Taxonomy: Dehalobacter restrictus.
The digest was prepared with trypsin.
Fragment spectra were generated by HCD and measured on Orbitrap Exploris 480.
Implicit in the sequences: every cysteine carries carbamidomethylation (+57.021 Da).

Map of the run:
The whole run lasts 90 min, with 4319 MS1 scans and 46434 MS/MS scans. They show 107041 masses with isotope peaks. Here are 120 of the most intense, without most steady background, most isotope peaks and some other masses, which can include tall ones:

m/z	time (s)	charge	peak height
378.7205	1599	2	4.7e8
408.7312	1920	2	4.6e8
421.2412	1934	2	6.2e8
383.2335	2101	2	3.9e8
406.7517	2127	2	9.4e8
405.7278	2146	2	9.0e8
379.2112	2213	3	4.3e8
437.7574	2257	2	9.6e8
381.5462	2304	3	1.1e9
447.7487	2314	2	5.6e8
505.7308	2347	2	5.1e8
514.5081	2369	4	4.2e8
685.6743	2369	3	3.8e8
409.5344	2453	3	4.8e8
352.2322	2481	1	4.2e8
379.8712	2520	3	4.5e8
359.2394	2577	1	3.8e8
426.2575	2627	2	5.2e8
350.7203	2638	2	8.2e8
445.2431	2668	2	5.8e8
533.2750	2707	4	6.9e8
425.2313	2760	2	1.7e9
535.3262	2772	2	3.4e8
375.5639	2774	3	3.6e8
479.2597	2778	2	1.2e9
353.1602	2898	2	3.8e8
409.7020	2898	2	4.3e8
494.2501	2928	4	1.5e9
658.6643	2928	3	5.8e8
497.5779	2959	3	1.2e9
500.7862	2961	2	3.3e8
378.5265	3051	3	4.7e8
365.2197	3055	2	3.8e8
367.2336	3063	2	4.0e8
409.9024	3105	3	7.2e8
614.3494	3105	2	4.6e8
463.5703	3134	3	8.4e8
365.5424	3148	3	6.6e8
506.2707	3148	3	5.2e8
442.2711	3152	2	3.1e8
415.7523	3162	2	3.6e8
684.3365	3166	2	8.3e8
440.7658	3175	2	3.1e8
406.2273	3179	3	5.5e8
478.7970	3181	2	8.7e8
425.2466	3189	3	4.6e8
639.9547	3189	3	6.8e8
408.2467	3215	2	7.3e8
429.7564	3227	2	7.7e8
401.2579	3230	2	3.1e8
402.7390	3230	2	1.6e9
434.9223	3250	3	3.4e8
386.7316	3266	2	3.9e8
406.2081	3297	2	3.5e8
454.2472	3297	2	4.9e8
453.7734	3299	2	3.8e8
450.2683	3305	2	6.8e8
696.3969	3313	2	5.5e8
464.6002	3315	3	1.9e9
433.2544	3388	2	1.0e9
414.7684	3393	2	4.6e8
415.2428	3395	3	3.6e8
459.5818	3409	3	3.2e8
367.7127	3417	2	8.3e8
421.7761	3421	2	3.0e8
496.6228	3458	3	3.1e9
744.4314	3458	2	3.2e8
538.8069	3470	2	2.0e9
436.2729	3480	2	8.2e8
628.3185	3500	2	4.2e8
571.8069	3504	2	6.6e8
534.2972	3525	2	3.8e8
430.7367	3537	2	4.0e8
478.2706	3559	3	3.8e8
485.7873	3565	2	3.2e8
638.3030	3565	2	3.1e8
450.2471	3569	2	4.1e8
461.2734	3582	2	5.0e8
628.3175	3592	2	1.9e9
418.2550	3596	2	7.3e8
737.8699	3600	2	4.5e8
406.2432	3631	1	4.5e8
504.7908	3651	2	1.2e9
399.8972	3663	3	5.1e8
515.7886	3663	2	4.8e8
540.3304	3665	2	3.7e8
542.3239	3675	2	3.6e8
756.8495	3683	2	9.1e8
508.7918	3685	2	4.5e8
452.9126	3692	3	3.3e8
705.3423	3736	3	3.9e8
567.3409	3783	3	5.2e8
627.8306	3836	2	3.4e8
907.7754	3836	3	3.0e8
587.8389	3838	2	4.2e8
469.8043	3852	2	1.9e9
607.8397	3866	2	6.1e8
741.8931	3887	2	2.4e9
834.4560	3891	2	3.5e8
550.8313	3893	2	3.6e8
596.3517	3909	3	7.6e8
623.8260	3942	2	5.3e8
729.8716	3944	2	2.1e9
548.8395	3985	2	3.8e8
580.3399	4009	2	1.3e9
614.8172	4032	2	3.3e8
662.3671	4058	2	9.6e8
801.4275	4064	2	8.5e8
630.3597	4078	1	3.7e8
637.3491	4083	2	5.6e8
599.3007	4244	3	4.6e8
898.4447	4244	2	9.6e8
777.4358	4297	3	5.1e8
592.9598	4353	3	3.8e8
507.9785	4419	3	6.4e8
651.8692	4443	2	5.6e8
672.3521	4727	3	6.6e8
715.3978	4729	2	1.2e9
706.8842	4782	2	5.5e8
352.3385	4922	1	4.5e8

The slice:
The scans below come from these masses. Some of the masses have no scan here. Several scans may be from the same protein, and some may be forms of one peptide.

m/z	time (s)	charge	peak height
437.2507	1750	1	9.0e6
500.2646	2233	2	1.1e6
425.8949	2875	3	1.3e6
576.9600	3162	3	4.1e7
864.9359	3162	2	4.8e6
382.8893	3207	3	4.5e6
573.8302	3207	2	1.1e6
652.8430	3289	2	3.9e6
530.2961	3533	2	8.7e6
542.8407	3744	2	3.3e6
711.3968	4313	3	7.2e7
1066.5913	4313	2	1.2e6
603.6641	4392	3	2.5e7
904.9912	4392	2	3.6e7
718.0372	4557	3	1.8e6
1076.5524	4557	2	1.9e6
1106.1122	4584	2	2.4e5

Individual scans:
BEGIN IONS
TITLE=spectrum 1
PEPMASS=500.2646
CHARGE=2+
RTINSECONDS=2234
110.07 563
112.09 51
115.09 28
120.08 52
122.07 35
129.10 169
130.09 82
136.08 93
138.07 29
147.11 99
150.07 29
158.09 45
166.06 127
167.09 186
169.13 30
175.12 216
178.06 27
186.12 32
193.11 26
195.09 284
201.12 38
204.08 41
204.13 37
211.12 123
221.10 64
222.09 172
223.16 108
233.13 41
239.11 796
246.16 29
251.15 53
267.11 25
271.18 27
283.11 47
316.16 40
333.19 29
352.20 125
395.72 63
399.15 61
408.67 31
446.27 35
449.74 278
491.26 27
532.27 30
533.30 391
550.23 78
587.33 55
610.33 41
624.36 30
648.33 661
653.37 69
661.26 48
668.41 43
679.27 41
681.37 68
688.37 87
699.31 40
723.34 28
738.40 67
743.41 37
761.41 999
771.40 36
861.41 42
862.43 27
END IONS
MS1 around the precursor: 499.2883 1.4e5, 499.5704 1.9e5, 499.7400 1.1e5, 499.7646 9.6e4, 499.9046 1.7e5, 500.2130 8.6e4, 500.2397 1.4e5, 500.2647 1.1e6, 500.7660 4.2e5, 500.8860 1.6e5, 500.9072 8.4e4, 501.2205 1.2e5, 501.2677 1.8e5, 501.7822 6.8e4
Ions assigned: 175.12 [y1]; 246.16 [y2]; 333.19 [y3]; 446.27 [y4]; 533.30 [y5]; 648.33 [y6]; 761.41 [y7]; 449.74 [y8^2+]; 239.11 [b2]; 352.20 [b3]; 158.09 [y1-NH3]; 316.16 [y3-NH3]; 743.41 [y7-H2O]; 221.10 [b2-H2O]; 211.12 [a2]; 491.26 [precursor-H2O^2+]; 201.12 [SL internal]; 223.16 [HI-CO internal]; 251.15 [HI internal]; 110.07 [immonium H]; 112.09 [immonium R-NH3]
Interpretation: THIDSLSAR
Conf.: very high, 99%
Other contenders: n/a

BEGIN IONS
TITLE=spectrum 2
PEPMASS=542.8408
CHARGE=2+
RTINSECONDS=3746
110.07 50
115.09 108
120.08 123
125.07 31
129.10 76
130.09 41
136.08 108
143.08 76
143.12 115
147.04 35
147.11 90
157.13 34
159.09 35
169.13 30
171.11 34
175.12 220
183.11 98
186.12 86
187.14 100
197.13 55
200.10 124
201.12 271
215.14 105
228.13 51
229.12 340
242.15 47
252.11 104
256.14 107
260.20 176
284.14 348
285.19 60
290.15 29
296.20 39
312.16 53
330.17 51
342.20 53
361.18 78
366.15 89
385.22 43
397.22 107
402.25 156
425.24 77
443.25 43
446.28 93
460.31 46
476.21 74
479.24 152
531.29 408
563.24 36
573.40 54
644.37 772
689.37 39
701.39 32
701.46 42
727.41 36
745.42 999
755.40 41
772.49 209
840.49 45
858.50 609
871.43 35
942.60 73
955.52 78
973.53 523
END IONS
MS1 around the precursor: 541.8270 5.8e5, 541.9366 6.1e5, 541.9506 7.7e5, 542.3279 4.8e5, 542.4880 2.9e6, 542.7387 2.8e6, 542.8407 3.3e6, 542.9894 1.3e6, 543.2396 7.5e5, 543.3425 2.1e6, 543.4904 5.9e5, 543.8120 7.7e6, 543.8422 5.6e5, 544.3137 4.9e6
Ions assigned: 147.11 [y1]; 260.20 [y2]; 460.31 [y4]; 573.40 [y5]; 701.46 [y6]; 772.49 [y7]; 942.60 [y9]; 143.08 [b2]; 200.10 [b3]; 129.10 [y1-H2O]; 130.09 [y1-NH3]; 125.07 [b2-H2O]; 115.09 [a2]
Interpretation: AAGIAQLSILK
Conf.: high, 90%
Other contenders: n/a

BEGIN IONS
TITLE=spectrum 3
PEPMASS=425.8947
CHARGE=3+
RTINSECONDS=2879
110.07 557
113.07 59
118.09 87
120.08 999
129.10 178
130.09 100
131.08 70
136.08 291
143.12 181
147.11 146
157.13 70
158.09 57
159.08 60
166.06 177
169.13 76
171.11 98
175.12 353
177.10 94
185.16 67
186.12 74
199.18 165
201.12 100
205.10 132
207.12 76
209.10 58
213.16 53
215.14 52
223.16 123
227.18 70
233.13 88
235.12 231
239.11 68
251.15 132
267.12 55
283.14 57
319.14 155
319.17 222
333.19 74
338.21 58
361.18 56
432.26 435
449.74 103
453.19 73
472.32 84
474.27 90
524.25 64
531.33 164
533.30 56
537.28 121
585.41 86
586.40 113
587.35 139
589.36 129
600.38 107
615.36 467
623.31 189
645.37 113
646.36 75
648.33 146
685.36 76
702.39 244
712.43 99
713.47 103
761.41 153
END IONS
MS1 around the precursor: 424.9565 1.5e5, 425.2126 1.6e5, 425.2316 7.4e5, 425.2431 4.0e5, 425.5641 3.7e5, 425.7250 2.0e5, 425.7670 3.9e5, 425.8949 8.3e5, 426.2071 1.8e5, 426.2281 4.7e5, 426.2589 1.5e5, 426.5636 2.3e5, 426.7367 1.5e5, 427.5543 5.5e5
Against scan 1, this peptide measures about 276.15 Da heavier. Recurring here: that scan's y1, y3, y5, y6, y7 and y8^2+.
Ions assigned: 175.12 [y1]; 333.19 [y3]; 533.30 [y5]; 648.33 [y6]; 761.41 [y7]; 449.74 [y8^2+]; 158.09 [y1-NH3]; 110.07 [immonium H]; 136.08 [immonium Y]
Interpretation: IYTHIDSLSAR
Conf.: high, 95%
Other contenders: n/a

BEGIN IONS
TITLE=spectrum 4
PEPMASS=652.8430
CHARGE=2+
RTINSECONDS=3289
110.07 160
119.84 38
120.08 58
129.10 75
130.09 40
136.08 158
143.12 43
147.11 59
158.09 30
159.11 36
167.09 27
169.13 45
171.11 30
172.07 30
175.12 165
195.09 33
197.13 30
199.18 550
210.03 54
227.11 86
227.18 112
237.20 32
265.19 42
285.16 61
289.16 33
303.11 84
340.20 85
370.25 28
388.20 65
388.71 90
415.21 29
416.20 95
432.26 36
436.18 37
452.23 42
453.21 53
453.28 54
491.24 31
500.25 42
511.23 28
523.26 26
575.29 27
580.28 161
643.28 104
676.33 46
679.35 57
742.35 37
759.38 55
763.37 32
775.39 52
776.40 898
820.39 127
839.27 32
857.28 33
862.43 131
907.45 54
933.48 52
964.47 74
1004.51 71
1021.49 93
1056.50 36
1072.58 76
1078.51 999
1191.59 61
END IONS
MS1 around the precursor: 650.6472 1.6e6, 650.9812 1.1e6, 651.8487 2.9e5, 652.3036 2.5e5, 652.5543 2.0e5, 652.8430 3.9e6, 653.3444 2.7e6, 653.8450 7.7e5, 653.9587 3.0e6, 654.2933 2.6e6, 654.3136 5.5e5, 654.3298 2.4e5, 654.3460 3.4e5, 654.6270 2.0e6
Ions assigned: 175.12 [y1]; 289.16 [y3]; 452.23 [y4]; 523.26 [y5]; 580.28 [y6]; 679.35 [y7]; 776.40 [y8]; 388.71 [y8^2+]; 907.45 [y9]; 964.47 [y10]; 1021.49 [y11]; 1078.51 [y12]; 1191.59 [y13]; 227.18 [b2]; 158.09 [y1-NH3]; 759.38 [y8-NH3]; 199.18 [a2]; 143.12 [IG-CO internal]; 169.13 [PV-CO internal]; 171.11 [IG internal]; 172.07 [GGG internal]; 197.13 [PV internal]; 285.16 [IGGG internal]; 303.11 [GGGM internal]; 136.08 [immonium Y]
Interpretation: IIGGGMPVGAYGGR
Conf.: very high, 99%
Other contenders: n/a

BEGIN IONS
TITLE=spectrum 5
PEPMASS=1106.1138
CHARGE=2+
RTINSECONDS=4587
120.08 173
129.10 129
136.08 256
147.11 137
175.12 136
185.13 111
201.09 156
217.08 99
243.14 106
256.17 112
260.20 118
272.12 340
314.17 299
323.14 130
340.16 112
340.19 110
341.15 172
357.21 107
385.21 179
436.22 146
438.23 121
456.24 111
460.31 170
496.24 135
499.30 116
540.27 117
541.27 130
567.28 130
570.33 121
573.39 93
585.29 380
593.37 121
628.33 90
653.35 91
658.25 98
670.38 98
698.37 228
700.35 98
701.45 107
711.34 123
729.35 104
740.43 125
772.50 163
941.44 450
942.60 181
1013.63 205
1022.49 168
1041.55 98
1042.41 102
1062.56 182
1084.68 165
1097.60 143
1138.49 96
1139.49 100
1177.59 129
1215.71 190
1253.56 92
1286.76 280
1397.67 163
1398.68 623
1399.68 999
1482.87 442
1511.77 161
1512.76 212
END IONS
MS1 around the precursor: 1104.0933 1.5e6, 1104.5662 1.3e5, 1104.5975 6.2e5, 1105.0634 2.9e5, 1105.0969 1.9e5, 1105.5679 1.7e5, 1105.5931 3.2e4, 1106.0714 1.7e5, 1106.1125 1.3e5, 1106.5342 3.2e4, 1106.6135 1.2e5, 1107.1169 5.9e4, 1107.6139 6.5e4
Compared with scan 2, this peptide measures about 1126.55 Da heavier. Shared peaks include that scan's y1, y2, y4, y5, y6, y7 and y9.
Ions assigned: 147.11 [y1]; 260.20 [y2]; 460.31 [y4]; 573.39 [y5]; 701.45 [y6]; 772.50 [y7]; 942.60 [y9]; 1013.63 [y10]; 1084.68 [y11]; 1215.71 [y12]; 1286.76 [y13]; 1482.87 [y15]; 729.35 [b8]; 129.10 [y1-H2O]; 340.16 [b4-H2O]; 341.15 [b4-NH3]; 540.27 [b6-H2O]; 541.27 [b6-NH3]; 711.34 [b8-H2O]; 1097.60 [precursor-NH3^2+]
Interpretation: QAGTLSGNPVAMAAGIAQLSILK
Conf.: very high, 99%
Other contenders: n/a

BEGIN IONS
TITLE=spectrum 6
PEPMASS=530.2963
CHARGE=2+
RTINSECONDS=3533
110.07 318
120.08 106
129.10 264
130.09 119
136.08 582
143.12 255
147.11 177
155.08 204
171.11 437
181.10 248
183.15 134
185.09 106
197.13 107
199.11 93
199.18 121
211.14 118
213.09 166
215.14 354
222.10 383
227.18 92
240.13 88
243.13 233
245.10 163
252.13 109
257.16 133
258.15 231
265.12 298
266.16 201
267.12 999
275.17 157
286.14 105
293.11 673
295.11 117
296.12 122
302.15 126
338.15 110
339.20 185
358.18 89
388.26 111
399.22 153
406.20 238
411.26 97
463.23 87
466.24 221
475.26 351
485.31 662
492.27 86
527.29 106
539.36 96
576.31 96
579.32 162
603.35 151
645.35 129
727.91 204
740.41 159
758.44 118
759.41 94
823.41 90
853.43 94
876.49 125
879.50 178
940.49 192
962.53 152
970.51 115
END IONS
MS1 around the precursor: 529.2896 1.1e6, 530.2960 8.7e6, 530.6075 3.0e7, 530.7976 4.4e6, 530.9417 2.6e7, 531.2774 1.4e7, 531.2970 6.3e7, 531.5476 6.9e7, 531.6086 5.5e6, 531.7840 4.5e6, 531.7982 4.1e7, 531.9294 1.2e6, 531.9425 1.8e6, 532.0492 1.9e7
Ions assigned: 147.11 [y1]; 275.17 [y2]; 388.26 [y3]; 645.35 [y5]; 758.44 [y6]; 962.53 [y8]; 155.08 [b2]; 302.15 [b3]; 129.10 [y1-H2O]; 130.09 [y1-NH3]; 257.16 [y2-H2O]; 258.15 [y2-NH3]; 120.08 [immonium F]
Interpretation: PGFLQELQK
Conf.: high, 90%
Other contenders: n/a

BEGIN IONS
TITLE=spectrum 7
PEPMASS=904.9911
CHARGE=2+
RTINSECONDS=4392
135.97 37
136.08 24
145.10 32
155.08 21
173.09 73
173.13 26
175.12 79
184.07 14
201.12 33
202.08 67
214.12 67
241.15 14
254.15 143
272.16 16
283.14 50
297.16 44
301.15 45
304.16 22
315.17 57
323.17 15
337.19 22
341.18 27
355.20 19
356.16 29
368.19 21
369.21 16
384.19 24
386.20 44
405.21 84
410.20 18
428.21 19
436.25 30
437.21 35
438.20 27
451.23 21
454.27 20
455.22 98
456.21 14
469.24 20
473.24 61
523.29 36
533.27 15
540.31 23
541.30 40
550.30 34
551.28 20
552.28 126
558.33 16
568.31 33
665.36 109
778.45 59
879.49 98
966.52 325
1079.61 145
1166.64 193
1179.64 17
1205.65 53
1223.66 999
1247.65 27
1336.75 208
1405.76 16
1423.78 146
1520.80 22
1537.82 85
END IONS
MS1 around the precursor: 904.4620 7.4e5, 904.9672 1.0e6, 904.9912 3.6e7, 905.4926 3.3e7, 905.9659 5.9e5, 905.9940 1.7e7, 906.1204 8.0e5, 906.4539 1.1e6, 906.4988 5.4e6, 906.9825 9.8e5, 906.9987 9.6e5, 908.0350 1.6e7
Ions assigned: 175.12 [y1]; 304.16 [y2]; 405.21 [y3]; 552.28 [y4]; 665.36 [y5]; 778.45 [y6]; 879.49 [y7]; 966.52 [y8]; 1079.61 [y9]; 1166.64 [y10]; 1223.66 [y11]; 1336.75 [y12]; 1423.78 [y13]; 1537.82 [y14]; 173.09 [b2]; 272.16 [b3]; 386.20 [b4]; 473.24 [b5]; 1205.65 [y11-H2O]; 1405.76 [y13-H2O]; 1520.80 [y14-NH3]; 155.08 [b2-H2O]; 254.15 [b3-H2O]; 368.19 [b4-H2O]; 455.22 [b5-H2O]; 456.21 [b5-NH3]; 568.31 [b6-H2O]; 145.10 [a2]; 173.13 [TV-CO internal]; 184.07 [NS-H2O internal]; 201.12 [TV internal]; 202.08 [NS internal]; 214.12 [VN internal]; 283.14 [VNS-H2O internal]; 297.16 [TVN-H2O internal]; 301.15 [VNS internal]; 315.17 [TVN internal]
Interpretation: ATVNSIGSLSTLLFTER
Conf.: very high, 99%
Other contenders: n/a

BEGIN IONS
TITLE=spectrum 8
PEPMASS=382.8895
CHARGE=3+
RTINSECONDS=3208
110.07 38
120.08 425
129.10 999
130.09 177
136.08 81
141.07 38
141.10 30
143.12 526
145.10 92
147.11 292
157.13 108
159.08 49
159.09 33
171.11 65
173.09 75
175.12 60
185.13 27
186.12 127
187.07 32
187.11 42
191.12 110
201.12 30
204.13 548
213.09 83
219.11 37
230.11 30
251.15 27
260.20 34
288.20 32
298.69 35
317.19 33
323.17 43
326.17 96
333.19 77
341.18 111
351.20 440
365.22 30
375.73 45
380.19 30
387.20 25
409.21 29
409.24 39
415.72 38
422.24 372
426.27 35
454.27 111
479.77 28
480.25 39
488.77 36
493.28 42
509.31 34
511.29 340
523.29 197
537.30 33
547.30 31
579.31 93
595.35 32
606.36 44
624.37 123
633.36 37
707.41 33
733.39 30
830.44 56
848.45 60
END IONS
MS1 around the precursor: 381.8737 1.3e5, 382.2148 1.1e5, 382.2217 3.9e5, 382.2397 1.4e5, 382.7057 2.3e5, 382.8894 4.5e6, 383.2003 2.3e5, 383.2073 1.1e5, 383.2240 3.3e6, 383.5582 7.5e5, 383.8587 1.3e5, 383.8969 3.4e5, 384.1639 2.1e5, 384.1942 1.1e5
Ions assigned: 147.11 [y1]; 204.13 [y2]; 351.20 [y3]; 422.24 [y4]; 523.29 [y5]; 848.45 [y8]; 488.77 [y9^2+]; 171.11 [b2]; 511.29 [b5]; 624.37 [b6]; 129.10 [y1-H2O]; 130.09 [y1-NH3]; 186.12 [y2-H2O]; 187.11 [y2-NH3]; 333.19 [y3-H2O]; 733.39 [y7-H2O]; 830.44 [y8-H2O]; 415.72 [y8-H2O^2+]; 479.77 [y9-H2O^2+]; 141.10 [b3-H2O^2+]; 493.28 [b5-H2O]; 606.36 [b6-H2O]; 707.41 [b7-H2O]; 143.12 [a2]; 145.10 [TA-CO internal]; 173.09 [TA internal]; 191.12 [AF-CO internal]; 213.09 [PD internal]; 219.11 [AF internal]; 326.17 [PDL internal]; 341.18 [KPD internal]; 454.27 [IKPD internal]; 120.08 [immonium F]
Interpretation: GIKPDLTAFGK
Conf.: very high, 99%
Other contenders: n/a

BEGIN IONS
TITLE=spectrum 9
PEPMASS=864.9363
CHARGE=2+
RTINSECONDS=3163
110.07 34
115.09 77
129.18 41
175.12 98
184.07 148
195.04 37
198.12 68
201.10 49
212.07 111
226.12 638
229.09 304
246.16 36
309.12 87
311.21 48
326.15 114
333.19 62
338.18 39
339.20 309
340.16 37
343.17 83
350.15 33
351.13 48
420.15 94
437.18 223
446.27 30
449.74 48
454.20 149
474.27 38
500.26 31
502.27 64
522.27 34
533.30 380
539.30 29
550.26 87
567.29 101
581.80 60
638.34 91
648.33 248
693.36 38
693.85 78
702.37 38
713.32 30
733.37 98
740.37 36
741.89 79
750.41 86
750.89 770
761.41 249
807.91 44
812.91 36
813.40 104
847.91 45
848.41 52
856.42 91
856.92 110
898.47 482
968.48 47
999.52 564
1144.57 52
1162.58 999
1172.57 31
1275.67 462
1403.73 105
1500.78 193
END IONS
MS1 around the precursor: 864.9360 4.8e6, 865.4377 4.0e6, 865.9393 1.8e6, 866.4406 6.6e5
Compared with scan 3, the neutral mass is about 453.20 Da heavier. The peaks in common include scan 3's y1, y3, y5, y6, y7 and y8^2+.
Ions assigned: 175.12 [y1]; 246.16 [y2]; 333.19 [y3]; 446.27 [y4]; 533.30 [y5]; 648.33 [y6]; 761.41 [y7]; 898.47 [y8]; 449.74 [y8^2+]; 999.52 [y9]; 500.26 [y9^2+]; 1162.58 [y10]; 581.80 [y10^2+]; 1275.67 [y11]; 638.34 [y11^2+]; 1403.73 [y12]; 702.37 [y12^2+]; 1500.78 [y13]; 750.89 [y13^2+]; 807.91 [y14^2+]; 229.09 [b2]; 326.15 [b3]; 454.20 [b4]; 567.29 [b5]; 1144.57 [y10-H2O]; 693.36 [y12-H2O^2+]; 693.85 [y12-NH3^2+]; 741.89 [y13-H2O^2+]; 212.07 [b2-NH3]; 309.12 [b3-NH3]; 437.18 [b4-NH3]; 550.26 [b5-NH3]; 713.32 [b6-NH3]; 201.10 [a2]; 539.30 [a5]; 856.42 [precursor-NH3^2+]; 198.12 [PQ-CO internal]; 226.12 [PQ internal]; 339.20 [PQI internal]; 340.16 [NPQ internal]; 502.27 [PQIY internal]; 740.37 [PQIYTH internal]; 110.07 [immonium H]; 856.92 [precursor-NH3^2+ isotope]
Interpretation: NNPQIYTHIDSLSAR
Conf.: very high, 99%
Other contenders: n/a

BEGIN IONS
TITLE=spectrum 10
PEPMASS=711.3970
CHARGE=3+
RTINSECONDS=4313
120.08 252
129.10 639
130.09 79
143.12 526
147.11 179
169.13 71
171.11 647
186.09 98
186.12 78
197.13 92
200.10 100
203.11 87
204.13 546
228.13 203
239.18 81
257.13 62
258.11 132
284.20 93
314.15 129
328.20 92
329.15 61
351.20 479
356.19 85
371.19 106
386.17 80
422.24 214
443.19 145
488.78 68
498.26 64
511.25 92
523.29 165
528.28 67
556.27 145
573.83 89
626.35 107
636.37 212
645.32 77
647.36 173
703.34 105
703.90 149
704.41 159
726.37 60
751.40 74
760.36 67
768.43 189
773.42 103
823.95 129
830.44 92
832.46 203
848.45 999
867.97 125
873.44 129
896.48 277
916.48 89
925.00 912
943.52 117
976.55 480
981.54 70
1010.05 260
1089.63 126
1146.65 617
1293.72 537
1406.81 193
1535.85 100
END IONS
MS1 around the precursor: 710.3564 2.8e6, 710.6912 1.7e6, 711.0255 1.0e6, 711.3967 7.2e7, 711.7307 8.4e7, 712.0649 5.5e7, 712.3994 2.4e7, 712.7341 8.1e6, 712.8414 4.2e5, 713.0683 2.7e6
Against scan 8, the neutral mass is about 985.52 Da heavier. The peaks in common include that scan's y1, y2, y3, y4, y5, y8 and y9^2+.
Ions assigned: 147.11 [y1]; 204.13 [y2]; 351.20 [y3]; 422.24 [y4]; 523.29 [y5]; 636.37 [y6]; 751.40 [y7]; 848.45 [y8]; 976.55 [y9]; 488.78 [y9^2+]; 1089.63 [y10]; 1146.65 [y11]; 573.83 [y11^2+]; 1293.72 [y12]; 647.36 [y12^2+]; 1406.81 [y13]; 703.90 [y13^2+]; 1535.85 [y14]; 768.43 [y14^2+]; 832.46 [y15^2+]; 867.97 [y16^2+]; 896.48 [y17^2+]; 925.00 [y18^2+]; 981.54 [y19^2+]; 1010.05 [y20^2+]; 171.11 [b2]; 284.20 [b3]; 726.37 [b8]; 129.10 [y1-H2O]; 130.09 [y1-NH3]; 186.12 [y2-H2O]; 830.44 [y8-H2O]; 823.95 [y15-NH3^2+]; 916.48 [y18-NH3^2+]; 143.12 [a2]; 186.09 [GGA internal]; 200.10 [AQ internal]; 228.13 [GLG internal]; 257.13 [GAQ internal]; 258.11 [QE internal]; 314.15 [GGAQ internal]; 329.15 [AQE internal]; 371.19 [QEL internal]; 386.17 [GAQE internal]; 498.26 [PDLTA internal]; 645.32 [PDLTAF internal]; 120.08 [immonium F]; 704.41 [y13^2+ isotope]
Interpretation: LGLGGAQELFGIKPDLTAFGK
Conf.: very high, 99%
Other contenders: n/a

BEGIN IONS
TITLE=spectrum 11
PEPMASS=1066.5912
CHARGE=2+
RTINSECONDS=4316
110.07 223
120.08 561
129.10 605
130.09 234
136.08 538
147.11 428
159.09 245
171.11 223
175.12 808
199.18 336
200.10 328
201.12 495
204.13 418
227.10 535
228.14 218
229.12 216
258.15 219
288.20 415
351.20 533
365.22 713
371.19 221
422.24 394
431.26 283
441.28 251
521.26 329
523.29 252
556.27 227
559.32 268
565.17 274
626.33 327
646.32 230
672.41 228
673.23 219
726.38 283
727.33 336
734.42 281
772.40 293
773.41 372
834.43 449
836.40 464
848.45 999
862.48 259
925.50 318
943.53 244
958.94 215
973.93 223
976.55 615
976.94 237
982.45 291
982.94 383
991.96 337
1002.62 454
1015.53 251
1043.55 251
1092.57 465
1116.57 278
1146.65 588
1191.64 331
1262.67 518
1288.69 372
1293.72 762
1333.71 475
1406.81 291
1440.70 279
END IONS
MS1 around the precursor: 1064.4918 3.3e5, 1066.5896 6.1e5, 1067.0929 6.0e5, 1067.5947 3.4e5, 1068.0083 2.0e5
The same neutral mass as scan 10, at another charge and at about the same time. Recurring here: that scan's y3, y4, y5, y8, y9, y11, y12 and y13.
Ions assigned: 147.11 [y1]; 204.13 [y2]; 351.20 [y3]; 422.24 [y4]; 523.29 [y5]; 848.45 [y8]; 976.55 [y9]; 1146.65 [y11]; 1293.72 [y12]; 1406.81 [y13]; 171.11 [b2]; 726.38 [b8]; 1043.55 [b11]; 129.10 [y1-H2O]; 130.09 [y1-NH3]; 228.14 [GLG internal]; 371.19 [QEL internal]; 120.08 [immonium F]
Interpretation: LGLGGAQELFGIKPDLTAFGK
Conf.: very high, 99%
Other contenders: n/a

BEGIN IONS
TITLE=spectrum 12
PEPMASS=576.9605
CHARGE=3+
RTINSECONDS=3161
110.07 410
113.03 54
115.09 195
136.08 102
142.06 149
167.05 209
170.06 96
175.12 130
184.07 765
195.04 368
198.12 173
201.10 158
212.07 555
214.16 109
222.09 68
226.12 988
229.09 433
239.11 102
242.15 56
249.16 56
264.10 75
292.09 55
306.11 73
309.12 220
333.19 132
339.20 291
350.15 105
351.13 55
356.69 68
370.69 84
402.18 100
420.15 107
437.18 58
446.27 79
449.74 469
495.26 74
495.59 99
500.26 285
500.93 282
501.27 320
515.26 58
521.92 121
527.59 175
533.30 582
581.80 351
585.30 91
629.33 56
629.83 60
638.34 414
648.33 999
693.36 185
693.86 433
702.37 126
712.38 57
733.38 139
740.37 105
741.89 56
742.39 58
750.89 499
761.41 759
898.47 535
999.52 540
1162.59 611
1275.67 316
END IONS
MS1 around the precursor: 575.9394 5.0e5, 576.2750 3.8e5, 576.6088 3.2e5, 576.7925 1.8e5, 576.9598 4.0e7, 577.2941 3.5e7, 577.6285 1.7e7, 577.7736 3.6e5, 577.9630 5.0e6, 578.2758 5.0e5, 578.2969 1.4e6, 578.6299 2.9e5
The same neutral mass as scan 9, at another charge and at about the same time. Shared peaks include that scan's y9, y9^2+, y10, y10^2+, y11, y11^2+, y12^2+ and y13^2+.
Ions assigned: 175.12 [y1]; 333.19 [y3]; 446.27 [y4]; 533.30 [y5]; 648.33 [y6]; 761.41 [y7]; 898.47 [y8]; 449.74 [y8^2+]; 999.52 [y9]; 500.26 [y9^2+]; 1162.59 [y10]; 581.80 [y10^2+]; 1275.67 [y11]; 638.34 [y11^2+]; 702.37 [y12^2+]; 750.89 [y13^2+]; 500.93 [y13^3+]; 229.09 [b2]; 629.33 [y11-H2O^2+]; 693.36 [y12-H2O^2+]; 693.86 [y12-NH3^2+]; 741.89 [y13-H2O^2+]; 212.07 [b2-NH3]; 309.12 [b3-NH3]; 437.18 [b4-NH3]; 201.10 [a2]; 198.12 [PQ-CO internal]; 214.16 [QI-CO internal]; 226.12 [PQ internal]; 239.11 [TH internal]; 242.15 [QI internal]; 339.20 [PQI internal]; 402.18 [YTH internal]; 740.37 [PQIYTH internal]; 110.07 [immonium H]; 136.08 [immonium Y]; 501.27 [y13^3+ isotope]; 629.83 [y11-H2O^2+ isotope]; 742.39 [y13-H2O^2+ isotope]
Interpretation: NNPQIYTHIDSLSAR
Conf.: very high, 99%
Other contenders: n/a

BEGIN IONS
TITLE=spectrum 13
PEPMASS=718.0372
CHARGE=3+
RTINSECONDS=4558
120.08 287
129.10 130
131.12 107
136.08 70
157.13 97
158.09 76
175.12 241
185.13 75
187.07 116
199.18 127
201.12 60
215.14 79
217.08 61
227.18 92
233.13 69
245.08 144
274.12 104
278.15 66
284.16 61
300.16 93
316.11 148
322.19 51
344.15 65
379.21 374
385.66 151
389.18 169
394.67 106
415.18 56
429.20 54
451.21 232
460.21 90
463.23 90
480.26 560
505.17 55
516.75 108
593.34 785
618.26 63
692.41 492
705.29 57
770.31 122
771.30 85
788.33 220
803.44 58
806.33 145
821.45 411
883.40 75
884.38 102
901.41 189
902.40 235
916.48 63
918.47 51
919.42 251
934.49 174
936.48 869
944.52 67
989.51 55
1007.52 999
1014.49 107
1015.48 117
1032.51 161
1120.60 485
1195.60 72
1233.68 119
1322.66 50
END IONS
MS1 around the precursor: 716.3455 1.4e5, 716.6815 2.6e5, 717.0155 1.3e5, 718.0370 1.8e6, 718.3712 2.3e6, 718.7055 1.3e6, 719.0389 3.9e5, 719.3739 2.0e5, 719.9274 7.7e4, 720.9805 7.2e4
Ions assigned: 175.12 [y1]; 322.19 [y2]; 379.21 [y3]; 480.26 [y4]; 593.34 [y5]; 692.41 [y6]; 821.45 [y7]; 936.48 [y8]; 1007.52 [y9]; 1120.60 [y10]; 1233.68 [y11]; 274.12 [b2]; 618.26 [b5]; 705.29 [b6]; 806.33 [b7]; 919.42 [b8]; 1032.51 [b9]; 158.09 [y1-NH3]; 463.23 [y4-NH3]; 803.44 [y7-H2O]; 918.47 [y8-H2O]; 989.51 [y9-H2O]; 788.33 [b7-H2O]; 901.41 [b8-H2O]; 902.40 [b8-NH3]; 1014.49 [b9-H2O]; 1015.48 [b9-NH3]; 157.13 [IA-CO internal]; 185.13 [IA internal]; 187.07 [AD internal]; 199.18 [LL-CO internal]; 215.14 [TL internal]; 217.08 [DE-CO internal]; 227.18 [LL internal]; 245.08 [DE internal]; 300.16 [IAD internal]; 316.11 [ADE internal]; 344.15 [DEV internal]; 415.18 [ADEV internal]; 429.20 [IADE internal]; 505.17 [CTEN internal]; 120.08 [immonium F]
Interpretation: LCTENSTLLIADEVITGFR
Conf.: very high, 99%
Other contenders: n/a

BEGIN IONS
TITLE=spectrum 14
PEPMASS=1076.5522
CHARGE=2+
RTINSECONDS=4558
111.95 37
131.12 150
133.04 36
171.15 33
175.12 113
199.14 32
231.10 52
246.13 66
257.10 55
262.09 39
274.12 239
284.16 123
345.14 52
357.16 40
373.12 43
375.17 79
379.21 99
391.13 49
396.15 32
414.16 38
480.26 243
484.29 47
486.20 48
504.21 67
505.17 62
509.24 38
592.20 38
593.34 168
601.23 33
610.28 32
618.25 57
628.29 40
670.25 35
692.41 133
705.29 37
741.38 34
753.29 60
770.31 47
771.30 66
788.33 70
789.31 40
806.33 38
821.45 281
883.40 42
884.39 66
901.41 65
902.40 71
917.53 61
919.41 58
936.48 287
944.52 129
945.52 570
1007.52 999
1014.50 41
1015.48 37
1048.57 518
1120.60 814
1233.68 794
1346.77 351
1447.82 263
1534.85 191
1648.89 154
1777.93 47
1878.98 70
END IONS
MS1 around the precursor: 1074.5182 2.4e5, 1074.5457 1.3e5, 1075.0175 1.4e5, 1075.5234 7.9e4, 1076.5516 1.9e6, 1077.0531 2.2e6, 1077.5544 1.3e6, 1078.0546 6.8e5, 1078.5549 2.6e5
Same neutral mass as scan 13, in a different charge state and at about the same time. Shared peaks include scan 13's y4, y5, y6, y7, y8, y9, y10 and y11.
Ions assigned: 175.12 [y1]; 379.21 [y3]; 480.26 [y4]; 593.34 [y5]; 692.41 [y6]; 821.45 [y7]; 936.48 [y8]; 1007.52 [y9]; 1120.60 [y10]; 1233.68 [y11]; 1346.77 [y12]; 1447.82 [y13]; 1534.85 [y14]; 1648.89 [y15]; 1777.93 [y16]; 1878.98 [y17]; 274.12 [b2]; 375.17 [b3]; 504.21 [b4]; 618.25 [b5]; 705.29 [b6]; 806.33 [b7]; 919.41 [b8]; 357.16 [b3-H2O]; 486.20 [b4-H2O]; 601.23 [b5-NH3]; 788.33 [b7-H2O]; 789.31 [b7-NH3]; 901.41 [b8-H2O]; 902.40 [b8-NH3]; 1014.50 [b9-H2O]; 1015.48 [b9-NH3]; 246.13 [a2]; 231.10 [TE internal]; 262.09 [CT internal]; 345.14 [TEN internal]; 373.12 [CTE-H2O internal]; 391.13 [CTE internal]; 505.17 [CTEN internal]; 133.04 [immonium C(cam)]
Interpretation: LCTENSTLLIADEVITGFR
Conf.: very high, 99%
Other contenders: n/a

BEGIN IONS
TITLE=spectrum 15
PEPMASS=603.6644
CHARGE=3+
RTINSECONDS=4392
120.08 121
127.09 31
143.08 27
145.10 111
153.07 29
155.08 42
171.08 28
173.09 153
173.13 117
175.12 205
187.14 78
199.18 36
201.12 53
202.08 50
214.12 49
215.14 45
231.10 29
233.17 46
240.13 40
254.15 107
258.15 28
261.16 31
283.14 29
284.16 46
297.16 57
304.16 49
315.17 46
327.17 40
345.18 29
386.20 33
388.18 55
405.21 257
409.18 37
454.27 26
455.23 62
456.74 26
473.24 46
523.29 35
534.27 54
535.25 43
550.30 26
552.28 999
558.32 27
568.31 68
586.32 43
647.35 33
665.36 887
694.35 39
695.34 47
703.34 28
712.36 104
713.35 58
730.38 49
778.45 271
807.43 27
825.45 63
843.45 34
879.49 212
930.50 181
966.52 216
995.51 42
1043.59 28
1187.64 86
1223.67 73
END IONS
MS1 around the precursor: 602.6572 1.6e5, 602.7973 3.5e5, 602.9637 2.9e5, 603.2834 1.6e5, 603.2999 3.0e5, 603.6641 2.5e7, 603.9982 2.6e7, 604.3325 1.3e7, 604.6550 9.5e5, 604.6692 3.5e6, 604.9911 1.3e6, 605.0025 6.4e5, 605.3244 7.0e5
The same neutral mass as scan 7, at another charge and at about the same time. Shared peaks include that scan's y2, y3, y4, y5, y6, y7, y8 and y11.
Ions assigned: 175.12 [y1]; 304.16 [y2]; 405.21 [y3]; 552.28 [y4]; 665.36 [y5]; 778.45 [y6]; 879.49 [y7]; 966.52 [y8]; 1223.67 [y11]; 173.09 [b2]; 386.20 [b4]; 473.24 [b5]; 586.32 [b6]; 730.38 [b8]; 843.45 [b9]; 388.18 [y3-NH3]; 534.27 [y4-H2O]; 535.25 [y4-NH3]; 647.35 [y5-H2O]; 155.08 [b2-H2O]; 254.15 [b3-H2O]; 455.23 [b5-H2O]; 568.31 [b6-H2O]; 712.36 [b8-H2O]; 825.45 [b9-H2O]; 145.10 [a2]; 558.32 [a6]; 173.13 [TV-CO internal]; 187.14 [TL-CO internal]; 201.12 [TV internal]; 202.08 [NS internal]; 214.12 [VN internal]; 215.14 [TL internal]; 231.10 [TE internal]; 233.17 [LF-CO internal]; 240.13 [SIG-H2O internal]; 258.15 [SIG internal]; 261.16 [LF internal]; 297.16 [TVN-H2O internal]; 315.17 [TVN internal]; 345.18 [SIGS internal]; 120.08 [immonium F]
Interpretation: ATVNSIGSLSTLLFTER
Conf.: very high, 99%
Other contenders: n/a

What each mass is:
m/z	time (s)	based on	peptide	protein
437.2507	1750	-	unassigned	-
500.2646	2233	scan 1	THIDSLSAR	hemL
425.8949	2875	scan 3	IYTHIDSLSAR	hemL
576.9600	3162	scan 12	NNPQIYTHIDSLSAR	hemL
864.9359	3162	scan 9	NNPQIYTHIDSLSAR	hemL
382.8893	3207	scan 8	GIKPDLTAFGK	hemL
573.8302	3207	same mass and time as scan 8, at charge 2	GIKPDLTAFGK	hemL
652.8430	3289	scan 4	IIGGGMPVGAYGGR	hemL
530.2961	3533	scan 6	PGFLQELQK	hemL
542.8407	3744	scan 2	AAGIAQLSILK	hemL
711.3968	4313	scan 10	LGLGGAQELFGIKPDLTAFGK	hemL
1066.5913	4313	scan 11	LGLGGAQELFGIKPDLTAFGK	hemL
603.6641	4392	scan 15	ATVNSIGSLSTLLFTER	hemL
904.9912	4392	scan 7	ATVNSIGSLSTLLFTER	hemL
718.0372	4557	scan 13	LCTENSTLLIADEVITGFR	hemL
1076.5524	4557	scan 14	LCTENSTLLIADEVITGFR	hemL
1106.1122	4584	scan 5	QAGTLSGNPVAMAAGIAQLSILK	hemL

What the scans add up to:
- Scans 1, 2, 3, 4, 5, 6, 7, 8, 9, 10, 11, 12, 13, 14 and 15: 11 peptides of Glutamate-1-semialdehyde 2,1-aminomutase (hemL, A0A857DP79). These scans cover residues 216-278, 293-330 and 346-362 of its 425 residues.